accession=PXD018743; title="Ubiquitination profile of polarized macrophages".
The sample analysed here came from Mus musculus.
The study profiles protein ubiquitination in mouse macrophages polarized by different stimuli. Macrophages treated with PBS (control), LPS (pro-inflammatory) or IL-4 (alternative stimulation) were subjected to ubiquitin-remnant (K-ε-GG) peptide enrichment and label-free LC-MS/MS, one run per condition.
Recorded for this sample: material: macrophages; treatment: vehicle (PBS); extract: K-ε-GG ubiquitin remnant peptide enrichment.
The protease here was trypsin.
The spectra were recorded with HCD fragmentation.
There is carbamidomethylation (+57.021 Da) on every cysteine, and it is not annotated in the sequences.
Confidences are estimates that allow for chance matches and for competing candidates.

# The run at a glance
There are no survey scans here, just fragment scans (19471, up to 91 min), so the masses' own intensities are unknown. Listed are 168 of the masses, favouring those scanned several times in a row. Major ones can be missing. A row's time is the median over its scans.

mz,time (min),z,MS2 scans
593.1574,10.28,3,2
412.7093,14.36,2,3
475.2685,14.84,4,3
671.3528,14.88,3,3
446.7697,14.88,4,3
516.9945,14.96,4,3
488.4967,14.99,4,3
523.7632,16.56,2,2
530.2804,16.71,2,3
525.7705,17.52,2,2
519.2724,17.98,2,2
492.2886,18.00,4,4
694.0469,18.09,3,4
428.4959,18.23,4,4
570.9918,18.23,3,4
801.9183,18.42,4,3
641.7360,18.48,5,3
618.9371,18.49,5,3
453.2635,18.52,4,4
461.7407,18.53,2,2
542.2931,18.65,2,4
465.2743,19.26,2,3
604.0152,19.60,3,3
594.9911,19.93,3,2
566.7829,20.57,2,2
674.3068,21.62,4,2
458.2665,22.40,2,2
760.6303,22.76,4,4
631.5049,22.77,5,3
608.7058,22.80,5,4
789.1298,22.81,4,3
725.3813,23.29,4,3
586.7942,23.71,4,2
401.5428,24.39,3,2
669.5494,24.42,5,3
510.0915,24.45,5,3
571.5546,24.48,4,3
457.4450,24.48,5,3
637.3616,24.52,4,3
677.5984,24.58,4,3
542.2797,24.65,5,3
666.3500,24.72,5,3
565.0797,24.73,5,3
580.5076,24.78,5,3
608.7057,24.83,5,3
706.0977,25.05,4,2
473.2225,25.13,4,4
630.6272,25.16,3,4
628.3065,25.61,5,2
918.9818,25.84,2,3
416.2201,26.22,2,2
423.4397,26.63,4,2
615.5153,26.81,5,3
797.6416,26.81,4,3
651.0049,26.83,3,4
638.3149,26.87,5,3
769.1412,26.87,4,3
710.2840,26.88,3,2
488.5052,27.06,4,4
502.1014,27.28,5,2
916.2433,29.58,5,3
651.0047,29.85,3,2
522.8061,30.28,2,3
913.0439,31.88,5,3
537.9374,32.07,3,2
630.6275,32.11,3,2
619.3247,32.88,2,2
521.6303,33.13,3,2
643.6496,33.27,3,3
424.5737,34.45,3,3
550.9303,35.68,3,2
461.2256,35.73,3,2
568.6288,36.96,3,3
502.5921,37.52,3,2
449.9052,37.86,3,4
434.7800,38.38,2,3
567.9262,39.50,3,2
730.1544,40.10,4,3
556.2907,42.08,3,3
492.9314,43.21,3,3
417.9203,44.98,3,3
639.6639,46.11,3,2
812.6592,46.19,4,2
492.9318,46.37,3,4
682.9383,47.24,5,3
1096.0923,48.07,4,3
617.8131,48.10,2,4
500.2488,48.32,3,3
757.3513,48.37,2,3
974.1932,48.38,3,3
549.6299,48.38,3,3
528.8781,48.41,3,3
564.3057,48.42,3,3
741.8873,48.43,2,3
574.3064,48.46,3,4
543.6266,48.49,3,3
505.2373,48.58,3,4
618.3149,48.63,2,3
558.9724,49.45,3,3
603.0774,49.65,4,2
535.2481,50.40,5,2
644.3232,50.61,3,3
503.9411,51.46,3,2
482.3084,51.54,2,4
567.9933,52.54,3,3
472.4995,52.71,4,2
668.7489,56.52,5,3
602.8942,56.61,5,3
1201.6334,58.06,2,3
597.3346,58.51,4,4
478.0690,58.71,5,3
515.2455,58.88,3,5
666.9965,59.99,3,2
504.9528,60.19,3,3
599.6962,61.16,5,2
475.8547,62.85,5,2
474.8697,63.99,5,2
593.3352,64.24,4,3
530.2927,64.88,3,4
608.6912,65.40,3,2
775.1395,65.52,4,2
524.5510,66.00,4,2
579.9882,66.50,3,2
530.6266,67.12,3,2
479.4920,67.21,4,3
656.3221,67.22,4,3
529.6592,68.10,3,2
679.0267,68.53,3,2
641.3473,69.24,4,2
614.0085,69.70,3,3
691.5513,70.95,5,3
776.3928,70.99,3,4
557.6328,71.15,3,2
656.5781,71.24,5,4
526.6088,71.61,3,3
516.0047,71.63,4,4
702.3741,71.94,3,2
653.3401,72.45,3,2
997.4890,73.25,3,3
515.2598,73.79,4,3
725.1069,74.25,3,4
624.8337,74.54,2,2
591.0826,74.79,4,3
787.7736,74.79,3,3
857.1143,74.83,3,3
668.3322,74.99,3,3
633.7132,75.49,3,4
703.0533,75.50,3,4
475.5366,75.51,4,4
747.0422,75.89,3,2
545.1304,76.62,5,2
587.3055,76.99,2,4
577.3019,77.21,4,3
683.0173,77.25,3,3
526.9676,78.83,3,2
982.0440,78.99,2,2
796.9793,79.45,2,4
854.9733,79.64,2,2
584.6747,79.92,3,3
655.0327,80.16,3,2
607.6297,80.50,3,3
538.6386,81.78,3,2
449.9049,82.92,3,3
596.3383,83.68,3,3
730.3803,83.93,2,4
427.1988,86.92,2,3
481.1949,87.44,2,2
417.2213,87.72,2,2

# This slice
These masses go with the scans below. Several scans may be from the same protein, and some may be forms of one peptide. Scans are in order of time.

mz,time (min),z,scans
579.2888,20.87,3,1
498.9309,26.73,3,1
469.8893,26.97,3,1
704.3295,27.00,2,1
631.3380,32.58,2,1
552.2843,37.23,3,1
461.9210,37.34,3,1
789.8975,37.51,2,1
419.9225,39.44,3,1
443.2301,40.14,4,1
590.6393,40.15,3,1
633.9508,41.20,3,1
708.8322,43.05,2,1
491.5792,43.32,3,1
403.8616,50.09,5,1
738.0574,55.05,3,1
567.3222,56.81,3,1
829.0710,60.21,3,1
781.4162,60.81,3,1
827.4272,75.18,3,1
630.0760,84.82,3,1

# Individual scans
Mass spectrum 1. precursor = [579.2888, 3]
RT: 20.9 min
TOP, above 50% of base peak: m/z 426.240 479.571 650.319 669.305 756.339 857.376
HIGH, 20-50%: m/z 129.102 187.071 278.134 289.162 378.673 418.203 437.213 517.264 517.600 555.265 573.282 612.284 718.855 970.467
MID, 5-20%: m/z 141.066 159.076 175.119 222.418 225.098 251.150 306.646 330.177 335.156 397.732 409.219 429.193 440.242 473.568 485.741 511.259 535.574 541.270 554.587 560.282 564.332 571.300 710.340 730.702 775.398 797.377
Matched peaks: 159.08: a2 | 175.12: y1 | 187.07: b2 | 225.10: HS internal | 251.15: LH internal | 278.13: y4^2 | 289.16: y2 | 306.65: y5^2 | 330.18: SK(+114.04) internal | 335.16: y6^2 | 378.67: y7^2 | 409.22: a4 | 418.20: y3 | 429.19: y8^2 | 437.21: b4 | 440.24: b7^2 | 479.57: y12^3 | 485.74: y9^2 | 517.26: y13^3 | 517.60: y13^3 iso1 | 555.27: y4 | 560.28: y14^3 | 573.28: precursor-H2O^3 | 612.28: y5 | 650.32: y11^2 | 669.31: y6 | 710.34: y12-NH3^2 | 718.86: y12^2 | 756.34: y7 | 775.40: y13^2 | 857.38: y8 | 970.47: y9
Peptide: GELHSK(+114.04)LTSGGHENR
Confidence: secure
Runners-up: -
Source protein: WD repeat-containing protein 43 (Wdr43, Q6ZQL4)

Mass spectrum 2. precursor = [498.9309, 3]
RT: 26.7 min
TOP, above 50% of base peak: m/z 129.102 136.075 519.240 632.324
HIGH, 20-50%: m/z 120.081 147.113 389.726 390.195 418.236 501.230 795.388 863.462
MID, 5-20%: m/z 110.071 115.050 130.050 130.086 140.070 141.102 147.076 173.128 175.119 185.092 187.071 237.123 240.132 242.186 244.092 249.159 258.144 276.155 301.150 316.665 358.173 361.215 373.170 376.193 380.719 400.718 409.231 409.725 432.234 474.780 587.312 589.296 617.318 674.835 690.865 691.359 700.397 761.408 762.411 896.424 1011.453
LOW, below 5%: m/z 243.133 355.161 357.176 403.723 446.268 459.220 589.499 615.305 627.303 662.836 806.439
Matched peaks: 129.10: y1-H2O | 130.09: y1-NH3 | 136.08: imm(Y) | 147.11: y1 | 242.19: b2 | 243.13: LE internal | 244.09: EN internal | 258.14: y2-H2O | 276.16: y2 | 316.67: y5^2 | 357.18: LEN internal | 358.17: K(+114.04)D internal | 373.17: y3-NH3 | 390.20: y3 | 432.23: b6^2 | 459.22: K(+114.04)DT internal | 501.23: y4-H2O | 519.24: y4 | 587.31: KK(+114.04)DT internal | 627.30: y9^2 | 632.32: y5 | 674.84: b10^2 | 700.40: b5 | 795.39: y6 | 863.46: b6 | 1011.45: y8
Peptide: LKK(+114.04)DTYLENEK
Confidence: probable
Runners-up: -
Source protein: Dolichyl-diphosphooligosaccharide--protein glycosyltransferase subunit 1 (Rpn1, Q91YQ5)

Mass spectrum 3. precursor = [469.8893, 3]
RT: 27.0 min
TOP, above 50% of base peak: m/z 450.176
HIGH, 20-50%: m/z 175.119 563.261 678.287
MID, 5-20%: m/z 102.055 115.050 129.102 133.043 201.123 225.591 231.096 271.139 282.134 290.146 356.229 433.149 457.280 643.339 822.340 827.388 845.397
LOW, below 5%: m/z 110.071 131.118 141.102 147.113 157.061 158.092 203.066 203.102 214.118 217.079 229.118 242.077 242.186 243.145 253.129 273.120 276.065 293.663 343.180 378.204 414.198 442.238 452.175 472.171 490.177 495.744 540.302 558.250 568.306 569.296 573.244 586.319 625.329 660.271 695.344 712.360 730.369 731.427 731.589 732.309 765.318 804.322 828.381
Matched peaks: 102.06: imm(E) | 133.04: imm(C(cam)) | 158.09: y1-NH3 | 175.12: y1 | 201.12: DL-CO internal | 203.07: SD internal | 203.10: TE-CO internal | 217.08: y3-NH3^2 | 225.59: y3^2 | 229.12: DL internal | 231.10: TE internal | 273.12: y2-NH3 | 276.07: CD internal | 282.13: y4^2 | 290.15: y2 | 293.66: b4^2 | 356.23: b2 | 414.20: b7-H2O^2 | 433.15: y3-NH3 | 450.18: y3 | 457.28: b3 | 563.26: y4 | 568.31: b4-H2O | 569.30: b4-NH3 | 586.32: b4 | 625.33: b5-H2O | 643.34: b5 | 660.27: y5-H2O | 678.29: y5 | 712.36: b6-H2O | 730.37: b6 | 765.32: y6 | 822.34: y7 | 827.39: b7-H2O | 828.38: b7-NH3 | 845.40: b7
Peptide: LK(+114.04)TEGSDLCDR
Confidence: secure
Runners-up: -
Source protein: Dolichyl-diphosphooligosaccharide--protein glycosyltransferase subunit 1 (Rpn1, Q91YQ5)

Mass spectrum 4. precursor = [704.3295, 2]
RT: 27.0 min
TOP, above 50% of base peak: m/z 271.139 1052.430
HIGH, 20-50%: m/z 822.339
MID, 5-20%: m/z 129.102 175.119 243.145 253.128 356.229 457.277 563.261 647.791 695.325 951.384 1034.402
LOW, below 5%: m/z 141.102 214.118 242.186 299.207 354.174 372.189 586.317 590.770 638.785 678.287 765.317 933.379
Same neutral mass as scan 3, at another charge and at about the same time. The peaks in common include scan 3's b2, b3, b4, y1, y4, y5, y6 and y7.
Matched peaks: 175.12: y1 | 356.23: b2 | 457.28: b3 | 563.26: y4 | 586.32: b4 | 638.79: y10-H2O^2 | 647.79: y10^2 | 678.29: y5 | 695.33: precursor-H2O^2 | 765.32: y6 | 822.34: y7 | 933.38: y8-H2O | 951.38: y8 | 1052.43: y9
Peptide: LK(+114.04)TEGSDLCDR
Confidence: secure
Runners-up: -
Source protein: Dolichyl-diphosphooligosaccharide--protein glycosyltransferase subunit 1 (Rpn1, Q91YQ5)

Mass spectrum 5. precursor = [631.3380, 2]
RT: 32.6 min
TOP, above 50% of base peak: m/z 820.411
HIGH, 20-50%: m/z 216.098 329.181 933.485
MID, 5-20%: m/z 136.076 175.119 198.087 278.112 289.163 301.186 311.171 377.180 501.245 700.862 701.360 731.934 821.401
Matched peaks: 175.12: y1 | 198.09: b2-H2O | 216.10: b2 | 301.19: a3 | 311.17: b3-H2O | 329.18: b3 | 820.41: y6 | 933.49: y7
Peptide: NTLIGSCVK(+114.04)R
Confidence: probable
Runners-up: -
Source protein: Mediator of RNA polymerase II transcription subunit 1 (Med1, Q925J9)

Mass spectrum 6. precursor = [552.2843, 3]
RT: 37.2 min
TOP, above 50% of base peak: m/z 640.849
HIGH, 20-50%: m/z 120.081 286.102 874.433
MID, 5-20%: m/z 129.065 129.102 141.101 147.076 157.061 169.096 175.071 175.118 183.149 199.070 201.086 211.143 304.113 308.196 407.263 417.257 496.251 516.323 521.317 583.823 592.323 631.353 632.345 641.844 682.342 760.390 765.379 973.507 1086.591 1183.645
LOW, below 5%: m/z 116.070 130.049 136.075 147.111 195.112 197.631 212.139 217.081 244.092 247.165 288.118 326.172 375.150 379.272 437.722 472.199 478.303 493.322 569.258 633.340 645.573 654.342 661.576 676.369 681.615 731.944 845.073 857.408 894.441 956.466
Matched peaks: 141.10: AP-CO internal | 147.08: a2 | 157.06: b2-H2O | 169.10: AP internal | 175.07: b2 | 175.12: y1 | 183.15: PL-CO internal | 195.11: PP internal | 199.07: SE-H2O internal | 201.09: EA internal | 211.14: PL internal | 217.08: SE internal | 244.09: NE internal | 286.10: b3-H2O | 288.12: SEA internal | 304.11: b3 | 308.20: PPL internal | 375.15: b4 | 407.26: PPLV internal | 417.26: y2 | 437.72: y6^2 | 472.20: b5 | 516.32: y3 | 569.26: b6 | 592.32: y9^2 | 631.35: y4 | 632.35: y10-NH3^2 | 640.85: y10^2 | 654.34: a7 | 676.37: y11^2 | 682.34: b7 | 760.39: y5 | 857.41: y6-NH3 | 874.43: y6 | 956.47: y7-NH3 | 973.51: y7 | 1086.59: y8 | 1183.65: y9
Peptide: SSEAPPLVNEDVK(+114.04)R
Confidence: secure
Runners-up: -
Source protein: Dolichyl-diphosphooligosaccharide--protein glycosyltransferase subunit 1 (Rpn1, Q91YQ5)

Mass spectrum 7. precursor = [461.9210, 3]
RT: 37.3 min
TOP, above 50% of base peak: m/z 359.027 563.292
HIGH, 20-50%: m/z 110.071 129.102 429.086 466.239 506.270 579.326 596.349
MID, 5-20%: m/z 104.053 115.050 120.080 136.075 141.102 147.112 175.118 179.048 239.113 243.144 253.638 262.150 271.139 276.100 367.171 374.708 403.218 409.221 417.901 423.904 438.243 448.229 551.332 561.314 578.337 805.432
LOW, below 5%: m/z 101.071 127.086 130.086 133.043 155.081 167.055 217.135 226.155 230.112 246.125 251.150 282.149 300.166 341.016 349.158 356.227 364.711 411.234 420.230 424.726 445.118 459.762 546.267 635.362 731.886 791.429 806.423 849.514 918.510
Matched peaks: 110.07: imm(H) | 120.08: imm(F) | 127.09: GP-CO internal | 155.08: GP internal | 175.12: y1 | 230.11: TGA internal | 239.11: b2 | 253.64: y4^2 | 262.15: y2 | 282.15: y5^2 | 300.17: K(+114.04)G internal | 349.16: b4-H2O | 356.23: LK(+114.04) internal | 367.17: b4 | 403.22: y6^2 | 409.22: y3 | 411.23: b7^2 | 438.24: a5 | 448.23: b5-H2O | 459.76: y7^2 | 466.24: b5 | 506.27: y4 | 546.27: y5-NH3 | 551.33: a6 | 561.31: b6-H2O | 563.29: y5 | 579.33: b6 | 805.43: y6 | 918.51: y7
Peptide: HTGAVLK(+114.04)GPFSR
Confidence: secure
Runners-up: -
Source protein: Dolichyl-diphosphooligosaccharide--protein glycosyltransferase subunit 1 (Rpn1, Q91YQ5)

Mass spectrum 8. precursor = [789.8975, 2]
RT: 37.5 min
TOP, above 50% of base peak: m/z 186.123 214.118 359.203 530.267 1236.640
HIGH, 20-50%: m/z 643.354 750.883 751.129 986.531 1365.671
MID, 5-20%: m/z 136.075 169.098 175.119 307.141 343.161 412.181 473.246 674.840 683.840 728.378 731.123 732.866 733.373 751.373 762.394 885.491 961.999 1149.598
Matched peaks: 136.08: imm(Y) | 175.12: y1 | 186.12: a2 | 214.12: b2 | 343.16: b3 | 359.20: y3 | 412.18: b4-H2O | 473.25: y4 | 530.27: y5 | 643.35: y6 | 732.87: y12^2 | 733.37: y12^2 iso1 | 885.49: y7 | 986.53: y8 | 1149.60: y9 | 1236.64: y10 | 1365.67: y11
Peptide: NVESYTK(+114.04)LGNPSR
Confidence: secure
Runners-up: -
Source protein: Dolichyl-diphosphooligosaccharide--protein glycosyltransferase subunit 1 (Rpn1, Q91YQ5)

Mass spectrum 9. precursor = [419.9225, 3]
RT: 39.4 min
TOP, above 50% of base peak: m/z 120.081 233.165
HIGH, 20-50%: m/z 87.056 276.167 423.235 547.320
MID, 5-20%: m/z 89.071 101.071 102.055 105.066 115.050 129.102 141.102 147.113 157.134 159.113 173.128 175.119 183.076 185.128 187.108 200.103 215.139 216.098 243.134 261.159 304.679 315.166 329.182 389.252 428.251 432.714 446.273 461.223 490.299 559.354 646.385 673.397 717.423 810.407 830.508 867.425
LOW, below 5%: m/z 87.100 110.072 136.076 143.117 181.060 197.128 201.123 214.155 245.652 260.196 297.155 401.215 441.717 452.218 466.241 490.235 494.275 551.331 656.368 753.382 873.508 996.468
Matched peaks: 101.07: imm(Q) | 129.10: y1-H2O | 147.11: y1 | 159.11: a2 | 187.11: b2 | 297.16: b3-H2O | 315.17: b3 | 389.25: y2 | 428.25: b4 | 446.27: y3 | 547.32: y4 | 646.39: y5 | 717.42: y6 | 830.51: y7
Peptide: VSQLLAVTGK(+114.04)K
Confidence: secure
Runners-up: -
Source protein: Isoform 2 of Core-binding factor subunit beta (Cbfb, Q08024-2)

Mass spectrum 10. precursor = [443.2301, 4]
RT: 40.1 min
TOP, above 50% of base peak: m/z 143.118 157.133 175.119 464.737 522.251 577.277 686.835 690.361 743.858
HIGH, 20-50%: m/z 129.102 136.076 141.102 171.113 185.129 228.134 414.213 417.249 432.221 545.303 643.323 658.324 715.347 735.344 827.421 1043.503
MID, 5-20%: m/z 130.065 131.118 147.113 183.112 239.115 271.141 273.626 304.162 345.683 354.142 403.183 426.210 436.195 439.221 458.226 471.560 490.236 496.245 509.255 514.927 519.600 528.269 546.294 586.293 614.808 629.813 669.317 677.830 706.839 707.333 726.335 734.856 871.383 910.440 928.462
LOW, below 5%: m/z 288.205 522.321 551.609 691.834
Matched peaks: 143.12: a2 | 157.13: AL-CO internal | 171.11: b2 | 175.12: y1 | 185.13: AL internal | 228.13: LN internal | 239.12: TH internal | 304.16: y2 | 345.68: y5^2 | 354.14: DTH internal | 414.21: y6^2 | 417.25: y3 | 458.23: y10^3 | 464.74: y7^2 | 496.25: y11^3 | 522.25: y8^2 | 577.28: y4 | 643.32: y9^2 | 677.83: y10-H2O^2 | 686.84: y10^2 | 690.36: y5 | 734.86: y11-H2O^2 | 735.34: y11-NH3^2 | 743.86: y11^2 | 827.42: y6 | 928.46: y7 | 1043.50: y8
Peptide: VALNSK(+114.04)DTHICLER
Confidence: secure
Runners-up: -
Source protein: WD repeat-containing protein 43 (Wdr43, Q6ZQL4)

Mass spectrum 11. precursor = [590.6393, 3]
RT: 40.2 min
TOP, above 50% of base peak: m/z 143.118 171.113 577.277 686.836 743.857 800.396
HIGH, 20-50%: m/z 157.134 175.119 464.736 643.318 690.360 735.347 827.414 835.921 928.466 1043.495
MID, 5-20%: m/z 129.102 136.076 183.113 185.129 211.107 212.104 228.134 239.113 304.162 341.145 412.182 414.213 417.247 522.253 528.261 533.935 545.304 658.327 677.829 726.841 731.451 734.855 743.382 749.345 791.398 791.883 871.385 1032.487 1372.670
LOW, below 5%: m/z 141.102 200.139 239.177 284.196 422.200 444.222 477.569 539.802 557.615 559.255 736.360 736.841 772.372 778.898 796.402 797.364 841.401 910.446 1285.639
Same neutral mass as scan 10, in a different charge state and at about the same time. Recurring here: scan 10's y6^2, y7, y7^2, y8, y8^2, y9^2, y10^2 and y11^2.
Matched peaks: 143.12: a2 | 157.13: AL-CO internal | 171.11: b2 | 175.12: y1 | 185.13: AL internal | 200.14: LN-CO internal | 228.13: LN internal | 239.11: TH internal | 284.20: b3 | 304.16: y2 | 414.21: y6^2 | 417.25: y3 | 444.22: NSK(+114.04) internal | 464.74: y7^2 | 522.25: y8^2 | 533.94: y12^3 | 557.62: y13^3 | 577.28: y4 | 643.32: y9^2 | 677.83: y10-H2O^2 | 686.84: y10^2 | 690.36: y5 | 734.86: y11-H2O^2 | 735.35: y11-NH3^2 | 743.86: y11^2 | 791.40: y12-H2O^2 | 791.88: y12-NH3^2 | 800.40: y12^2 | 827.41: y6 | 835.92: y13^2 | 910.45: y7-H2O | 928.47: y7 | 1043.50: y8 | 1285.64: y9 | 1372.67: y10
Peptide: VALNSK(+114.04)DTHICLER
Confidence: secure
Runners-up: -
Source protein: WD repeat-containing protein 43 (Wdr43, Q6ZQL4)

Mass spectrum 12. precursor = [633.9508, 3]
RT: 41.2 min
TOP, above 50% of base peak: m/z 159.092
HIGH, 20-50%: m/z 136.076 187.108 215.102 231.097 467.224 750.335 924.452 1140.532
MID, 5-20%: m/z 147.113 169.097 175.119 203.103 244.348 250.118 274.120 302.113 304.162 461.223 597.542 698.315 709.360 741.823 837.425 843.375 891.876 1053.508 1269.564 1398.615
Matched peaks: 136.08: imm(Y) | 159.09: imm(W) | 175.12: y1 | 187.11: a2 | 203.10: TE-CO internal | 215.10: b2 | 231.10: TE internal | 274.12: DW-CO internal | 302.11: DW internal | 304.16: y2 | 467.22: y3 | 709.36: y4 | 741.82: y11-NH3^2 | 750.34: y11^2 | 837.43: y5 | 843.38: y12^2 | 891.88: y13-H2O^2 | 924.45: y6 | 1053.51: y7 | 1140.53: y8 | 1269.56: y9 | 1398.62: y10
Peptide: VDWTEESESQK(+114.04)YER
Confidence: secure
Runners-up: -
Source protein: BLOC-2 complex member HPS3 (Hps3, Q91VB4)

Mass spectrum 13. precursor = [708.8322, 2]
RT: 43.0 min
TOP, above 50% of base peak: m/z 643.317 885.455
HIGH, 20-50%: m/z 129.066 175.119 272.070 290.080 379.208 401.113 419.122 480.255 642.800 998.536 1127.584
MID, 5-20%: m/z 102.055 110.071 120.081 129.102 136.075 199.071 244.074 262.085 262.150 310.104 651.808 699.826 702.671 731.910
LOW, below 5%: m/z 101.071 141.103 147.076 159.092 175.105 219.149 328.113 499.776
Matched peaks: 102.06: a1 | 120.08: imm(F) | 136.08: imm(Y) | 175.12: y1 | 262.09: a2 | 272.07: b2-H2O | 290.08: b2 | 379.21: y3 | 401.11: b3-H2O | 419.12: b3 | 480.26: y4 | 499.78: y7^2 | 643.32: y5 | 699.83: precursor-H2O^2 | 885.46: y6 | 998.54: y7 | 1127.58: y8
Peptide: ECEIK(+114.04)YTGFR
Confidence: secure
Runners-up: -
Source protein: Isoform 2 of Core-binding factor subunit beta (Cbfb, Q08024-2) (or a close relative)

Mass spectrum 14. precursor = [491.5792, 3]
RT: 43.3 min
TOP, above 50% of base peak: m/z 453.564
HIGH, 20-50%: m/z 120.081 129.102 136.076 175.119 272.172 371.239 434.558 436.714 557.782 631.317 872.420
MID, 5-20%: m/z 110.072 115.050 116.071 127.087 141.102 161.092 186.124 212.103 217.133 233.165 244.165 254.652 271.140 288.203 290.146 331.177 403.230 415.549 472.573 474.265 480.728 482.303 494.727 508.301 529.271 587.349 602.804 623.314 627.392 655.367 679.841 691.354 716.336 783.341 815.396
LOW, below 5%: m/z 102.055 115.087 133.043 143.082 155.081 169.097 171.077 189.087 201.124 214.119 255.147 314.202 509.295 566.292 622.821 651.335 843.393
Matched peaks: 110.07: imm(H) | 115.05: b2 | 120.08: imm(F) | 127.09: GP-CO internal | 133.04: imm(C(cam)) | 155.08: GP internal | 175.12: y1 | 186.12: y3^2 | 212.10: b3 | 254.65: y4^2 | 255.15: y2-NH3 | 272.17: y2 | 371.24: y3 | 436.71: y7^2 | 453.56: y10^3 | 472.57: y11^3 | 508.30: y4 | 557.78: y8^2 | 631.32: y9^2 | 655.37: y5 | 679.84: y10^2 | 815.40: y6 | 872.42: y7
Peptide: GGPFK(+114.04)GCFHVPR
Confidence: secure
Runners-up: -
Source protein: N-acylglucosamine 2-epimerase (Renbp, P82343)

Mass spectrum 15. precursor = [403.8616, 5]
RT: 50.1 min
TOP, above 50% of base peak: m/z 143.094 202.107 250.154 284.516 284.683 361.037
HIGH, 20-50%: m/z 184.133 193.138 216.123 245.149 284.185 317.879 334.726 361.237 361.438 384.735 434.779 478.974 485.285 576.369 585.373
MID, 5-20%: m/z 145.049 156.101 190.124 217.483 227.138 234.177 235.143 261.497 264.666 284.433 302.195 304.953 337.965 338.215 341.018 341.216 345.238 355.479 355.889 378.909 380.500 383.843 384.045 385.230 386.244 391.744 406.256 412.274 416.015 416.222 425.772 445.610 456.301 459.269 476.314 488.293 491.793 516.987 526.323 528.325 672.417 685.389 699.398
Matched peaks: no assignments
Peptide: no confident match

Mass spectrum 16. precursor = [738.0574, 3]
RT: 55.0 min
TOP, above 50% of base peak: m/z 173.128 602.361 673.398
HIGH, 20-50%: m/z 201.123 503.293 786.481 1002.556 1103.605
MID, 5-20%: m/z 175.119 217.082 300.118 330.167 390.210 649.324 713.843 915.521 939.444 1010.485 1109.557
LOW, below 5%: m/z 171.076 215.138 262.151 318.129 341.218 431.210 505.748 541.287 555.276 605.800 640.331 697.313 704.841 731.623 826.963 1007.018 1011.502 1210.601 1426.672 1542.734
Matched peaks: 173.13: a2 | 175.12: y1 | 201.12: b2 | 217.08: SE internal | 262.15: y2 | 300.12: TSE-H2O internal | 318.13: TSE internal | 330.17: b3 | 341.22: VLQ internal | 390.21: y3 | 431.21: b4 | 503.29: y4 | 505.75: b8^2 | 555.28: b9^2 | 602.36: y5 | 605.80: b10^2 | 649.32: b11^2 | 673.40: y6 | 697.31: b6 | 704.84: b12-H2O^2 | 713.84: b12^2 | 786.48: y7 | 826.96: y14^2 | 915.52: y8 | 939.44: b7 | 1002.56: y9 | 1010.49: b8 | 1103.61: y10 | 1109.56: b9 | 1210.60: b10 | 1426.67: b12
Peptide: SLETEHK(+114.04)AVTSEIAVLQSR
Confidence: secure
Runners-up: -
Source protein: Dolichyl-diphosphooligosaccharide--protein glycosyltransferase subunit 1 (Rpn1, Q91YQ5)

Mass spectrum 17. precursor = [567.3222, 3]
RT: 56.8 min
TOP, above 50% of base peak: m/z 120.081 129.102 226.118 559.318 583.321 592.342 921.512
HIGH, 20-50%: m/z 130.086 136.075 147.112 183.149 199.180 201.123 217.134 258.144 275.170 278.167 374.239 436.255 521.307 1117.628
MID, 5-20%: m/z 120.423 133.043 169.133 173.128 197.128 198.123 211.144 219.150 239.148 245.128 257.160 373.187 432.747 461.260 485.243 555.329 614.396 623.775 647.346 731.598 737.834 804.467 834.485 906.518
Matched peaks: 120.08: imm(F) | 129.10: y1-H2O | 130.09: y1-NH3 | 147.11: y1 | 169.13: PV-CO internal | 183.15: PI-CO internal | 197.13: PV internal | 198.12: PQ-CO internal | 211.14: PI internal | 217.13: a2 | 226.12: PQ internal | 245.13: b2 | 257.16: y2-H2O | 258.14: y2-NH3 | 275.17: y2 | 373.19: b3 | 374.24: y3 | 436.26: PQPI internal | 461.26: y7^2 | 521.31: y4 | 555.33: a5 | 559.32: y9^2 | 583.32: b5 | 592.34: y5 | 834.49: y6 | 921.51: y7 | 1117.63: y9
Peptide: FPQPIPVSK(+114.04)AFVQK
Confidence: secure
Runners-up: -
Source protein: Mediator of RNA polymerase II transcription subunit 1 (Med1, Q925J9)

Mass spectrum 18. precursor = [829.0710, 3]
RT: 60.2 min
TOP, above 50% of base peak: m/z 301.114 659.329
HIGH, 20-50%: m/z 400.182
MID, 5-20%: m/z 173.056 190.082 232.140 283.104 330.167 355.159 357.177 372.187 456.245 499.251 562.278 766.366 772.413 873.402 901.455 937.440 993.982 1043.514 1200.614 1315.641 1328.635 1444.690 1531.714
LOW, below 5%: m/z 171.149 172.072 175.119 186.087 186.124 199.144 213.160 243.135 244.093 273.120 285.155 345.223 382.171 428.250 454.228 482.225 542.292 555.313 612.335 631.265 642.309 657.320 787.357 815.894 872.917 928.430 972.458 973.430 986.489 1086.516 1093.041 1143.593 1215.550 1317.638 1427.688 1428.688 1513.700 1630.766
Matched peaks: 171.15: VV-CO internal | 173.06: b2 | 175.12: y1 | 186.09: GQ internal | 199.14: VV internal | 213.16: VL internal | 232.14: y2 | 243.14: LE internal | 244.09: EN internal | 273.12: a3 | 283.10: b3-H2O | 285.16: GQV internal | 301.11: b3 | 330.17: y6^2 | 345.22: y3 | 357.18: LEN internal | 372.19: a4 | 382.17: b4-H2O | 400.18: b4 | 456.25: VLEN internal | 482.23: b5-NH3 | 499.25: b5 | 542.29: GK(+114.04)EL internal | 562.28: y5 | 612.34: b6 | 659.33: y6 | 766.37: y13^2 | 772.41: y7 | 815.89: y14^2 | 872.92: y15^2 | 901.46: y8 | 928.43: y16-H2O^2 | 937.44: y16^2 | 993.98: y17^2 | 1043.51: y18^2 | 1093.04: y19^2 | 1143.59: y9 | 1200.61: y10 | 1315.64: y11 | 1444.69: y12 | 1513.70: y13-H2O | 1531.71: y13
Peptide: DGQVVLENVSEDGK(+114.04)ELPGCLGR
Confidence: secure
Runners-up: -
Source protein: N-acylglucosamine 2-epimerase (Renbp, P82343)

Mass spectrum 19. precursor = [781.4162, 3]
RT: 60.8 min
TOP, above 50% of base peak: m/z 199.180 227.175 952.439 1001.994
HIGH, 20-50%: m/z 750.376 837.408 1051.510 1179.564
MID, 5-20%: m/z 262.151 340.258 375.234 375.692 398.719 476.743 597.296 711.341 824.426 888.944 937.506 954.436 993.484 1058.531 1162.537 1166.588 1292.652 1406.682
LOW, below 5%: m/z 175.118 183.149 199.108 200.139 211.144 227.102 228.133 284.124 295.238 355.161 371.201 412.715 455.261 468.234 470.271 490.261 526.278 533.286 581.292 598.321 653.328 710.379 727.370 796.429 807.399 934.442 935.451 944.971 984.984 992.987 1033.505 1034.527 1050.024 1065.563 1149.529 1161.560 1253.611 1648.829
Matched peaks: 175.12: y1 | 183.15: LP-CO internal | 199.11: PE-CO internal | 199.18: a2 | 200.14: NI-CO internal | 211.14: LP internal | 227.10: PE internal | 227.18: b2 | 228.13: NI internal | 262.15: y2 | 284.12: PEG internal | 340.26: b3 | 355.16: PEGA internal | 371.20: GAK(+114.04) internal | 375.23: y3 | 375.69: y6^2 | 455.26: NIQV internal | 470.27: K(+114.04)NI internal | 490.26: y4 | 597.30: PEGAK(+114.04) internal | 653.33: y5 | 711.34: PEGAK(+114.04)N internal | 750.38: y6 | 837.41: y7 | 888.94: y15^2 | 952.44: y8 | 992.99: y17-H2O^2 | 993.48: y17-NH3^2 | 1001.99: y17^2 | 1050.02: y18-NH3^2 | 1051.51: y9 | 1058.53: y18^2 | 1161.56: y10-H2O | 1162.54: y10-NH3 | 1179.56: y10 | 1292.65: y11 | 1406.68: y12 | 1648.83: y13
Peptide: IILPEGAK(+114.04)NIQVDSPYDISR
Confidence: secure
Runners-up: -
Source protein: Dolichyl-diphosphooligosaccharide--protein glycosyltransferase subunit 1 (Rpn1, Q91YQ5)

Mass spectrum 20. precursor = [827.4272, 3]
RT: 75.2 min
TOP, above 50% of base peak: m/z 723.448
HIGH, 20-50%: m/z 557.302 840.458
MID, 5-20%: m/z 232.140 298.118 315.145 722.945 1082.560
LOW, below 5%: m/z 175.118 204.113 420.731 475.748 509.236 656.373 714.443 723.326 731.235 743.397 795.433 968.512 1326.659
Matched peaks: 175.12: y1 | 232.14: y2 | 298.12: b2-NH3 | 315.15: b2 | 420.73: y8^2 | 475.75: y9-H2O^2 | 557.30: y5 | 656.37: y6 | 743.40: y7 | 840.46: y8 | 968.51: y9 | 1082.56: y10
Peptide: WQLDNWLTK(+114.04)VNQPSVPLDGR
Confidence: probable
Runners-up: -
Source protein: AF4/FMR2 family member 1 (Aff1, O88573)

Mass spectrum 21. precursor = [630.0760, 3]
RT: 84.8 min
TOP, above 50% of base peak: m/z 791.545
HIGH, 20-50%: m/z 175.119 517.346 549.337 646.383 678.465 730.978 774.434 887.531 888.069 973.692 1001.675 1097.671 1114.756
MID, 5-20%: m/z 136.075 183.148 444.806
Matched peaks: 175.12: y1 | 183.15: a2 | 444.81: b8^2 | 517.35: y4 | 549.34: y9^2 | 646.38: y5 | 678.47: b6 | 774.43: y6 | 791.55: b7 | 887.53: y7 | 888.07: y15^2 | 973.69: a9 | 1001.68: b9 | 1097.67: y9 | 1114.76: b10
Peptide: IPLRVVIPLLQELTKR
Confidence: secure
Runners-up: -
Source protein: WD repeat-containing protein 43 (Wdr43, Q6ZQL4)

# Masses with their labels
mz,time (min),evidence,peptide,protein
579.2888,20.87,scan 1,GELHSK(+114.04)LTSGGHENR,Wdr43
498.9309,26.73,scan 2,LKK(+114.04)DTYLENEK,Rpn1
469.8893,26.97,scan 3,LK(+114.04)TEGSDLCDR,Rpn1
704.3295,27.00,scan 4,LK(+114.04)TEGSDLCDR,Rpn1
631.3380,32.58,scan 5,NTLIGSCVK(+114.04)R,Med1
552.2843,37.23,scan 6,SSEAPPLVNEDVK(+114.04)R,Rpn1
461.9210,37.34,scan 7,HTGAVLK(+114.04)GPFSR,Rpn1
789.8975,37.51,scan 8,NVESYTK(+114.04)LGNPSR,Rpn1
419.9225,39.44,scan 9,VSQLLAVTGK(+114.04)K,Cbfb
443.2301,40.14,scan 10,VALNSK(+114.04)DTHICLER,Wdr43
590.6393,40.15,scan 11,VALNSK(+114.04)DTHICLER,Wdr43
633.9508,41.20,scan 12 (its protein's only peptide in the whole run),VDWTEESESQK(+114.04)YER,Hps3 (rests on one peptide)
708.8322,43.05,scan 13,ECEIK(+114.04)YTGFR,Cbfb (or a close relative)
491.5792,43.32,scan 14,GGPFK(+114.04)GCFHVPR,Renbp
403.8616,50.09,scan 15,unassigned,-
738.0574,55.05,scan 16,SLETEHK(+114.04)AVTSEIAVLQSR,Rpn1
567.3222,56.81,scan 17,FPQPIPVSK(+114.04)AFVQK,Med1
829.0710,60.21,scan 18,DGQVVLENVSEDGK(+114.04)ELPGCLGR,Renbp
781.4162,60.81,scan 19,IILPEGAK(+114.04)NIQVDSPYDISR,Rpn1
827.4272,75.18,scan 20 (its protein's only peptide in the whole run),WQLDNWLTK(+114.04)VNQPSVPLDGR,Aff1 (rests on one peptide)
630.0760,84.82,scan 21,IPLRVVIPLLQELTKR,Wdr43

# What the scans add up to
- Scans 1, 10, 11 and 21: 3 peptides of WD repeat-containing protein 43 (Wdr43, Q6ZQL4). These scans cover residues 114-128, 361-374 and 495-510 of its 677 residues.
- Scans 2, 3, 4, 6, 7, 8, 16 and 19: 7 peptides of Dolichyl-diphosphooligosaccharide--protein glycosyltransferase subunit 1 (Rpn1, Q91YQ5). These scans cover residues 26-39, 182-194, 253-264, 373-392, 519-548 and 578-588 of its 608 residues.
- Scans 5 and 17: 2 peptides of Mediator of RNA polymerase II transcription subunit 1 (Med1, Q925J9). These scans cover residues 307-320 and 418-427 of its 1575 residues.
- Scans 9 and 13: 2 peptides of Isoform 2 of Core-binding factor subunit beta (Cbfb, Q08024-2). These scans cover residues 24-33 and 168-178 of its 182 residues. 1 of the peptides could also come from a close relative.
- Scans 14 and 18: 2 peptides of N-acylglucosamine 2-epimerase (Renbp, P82343). These scans cover residues 221-242 and 374-385 of its 419 residues.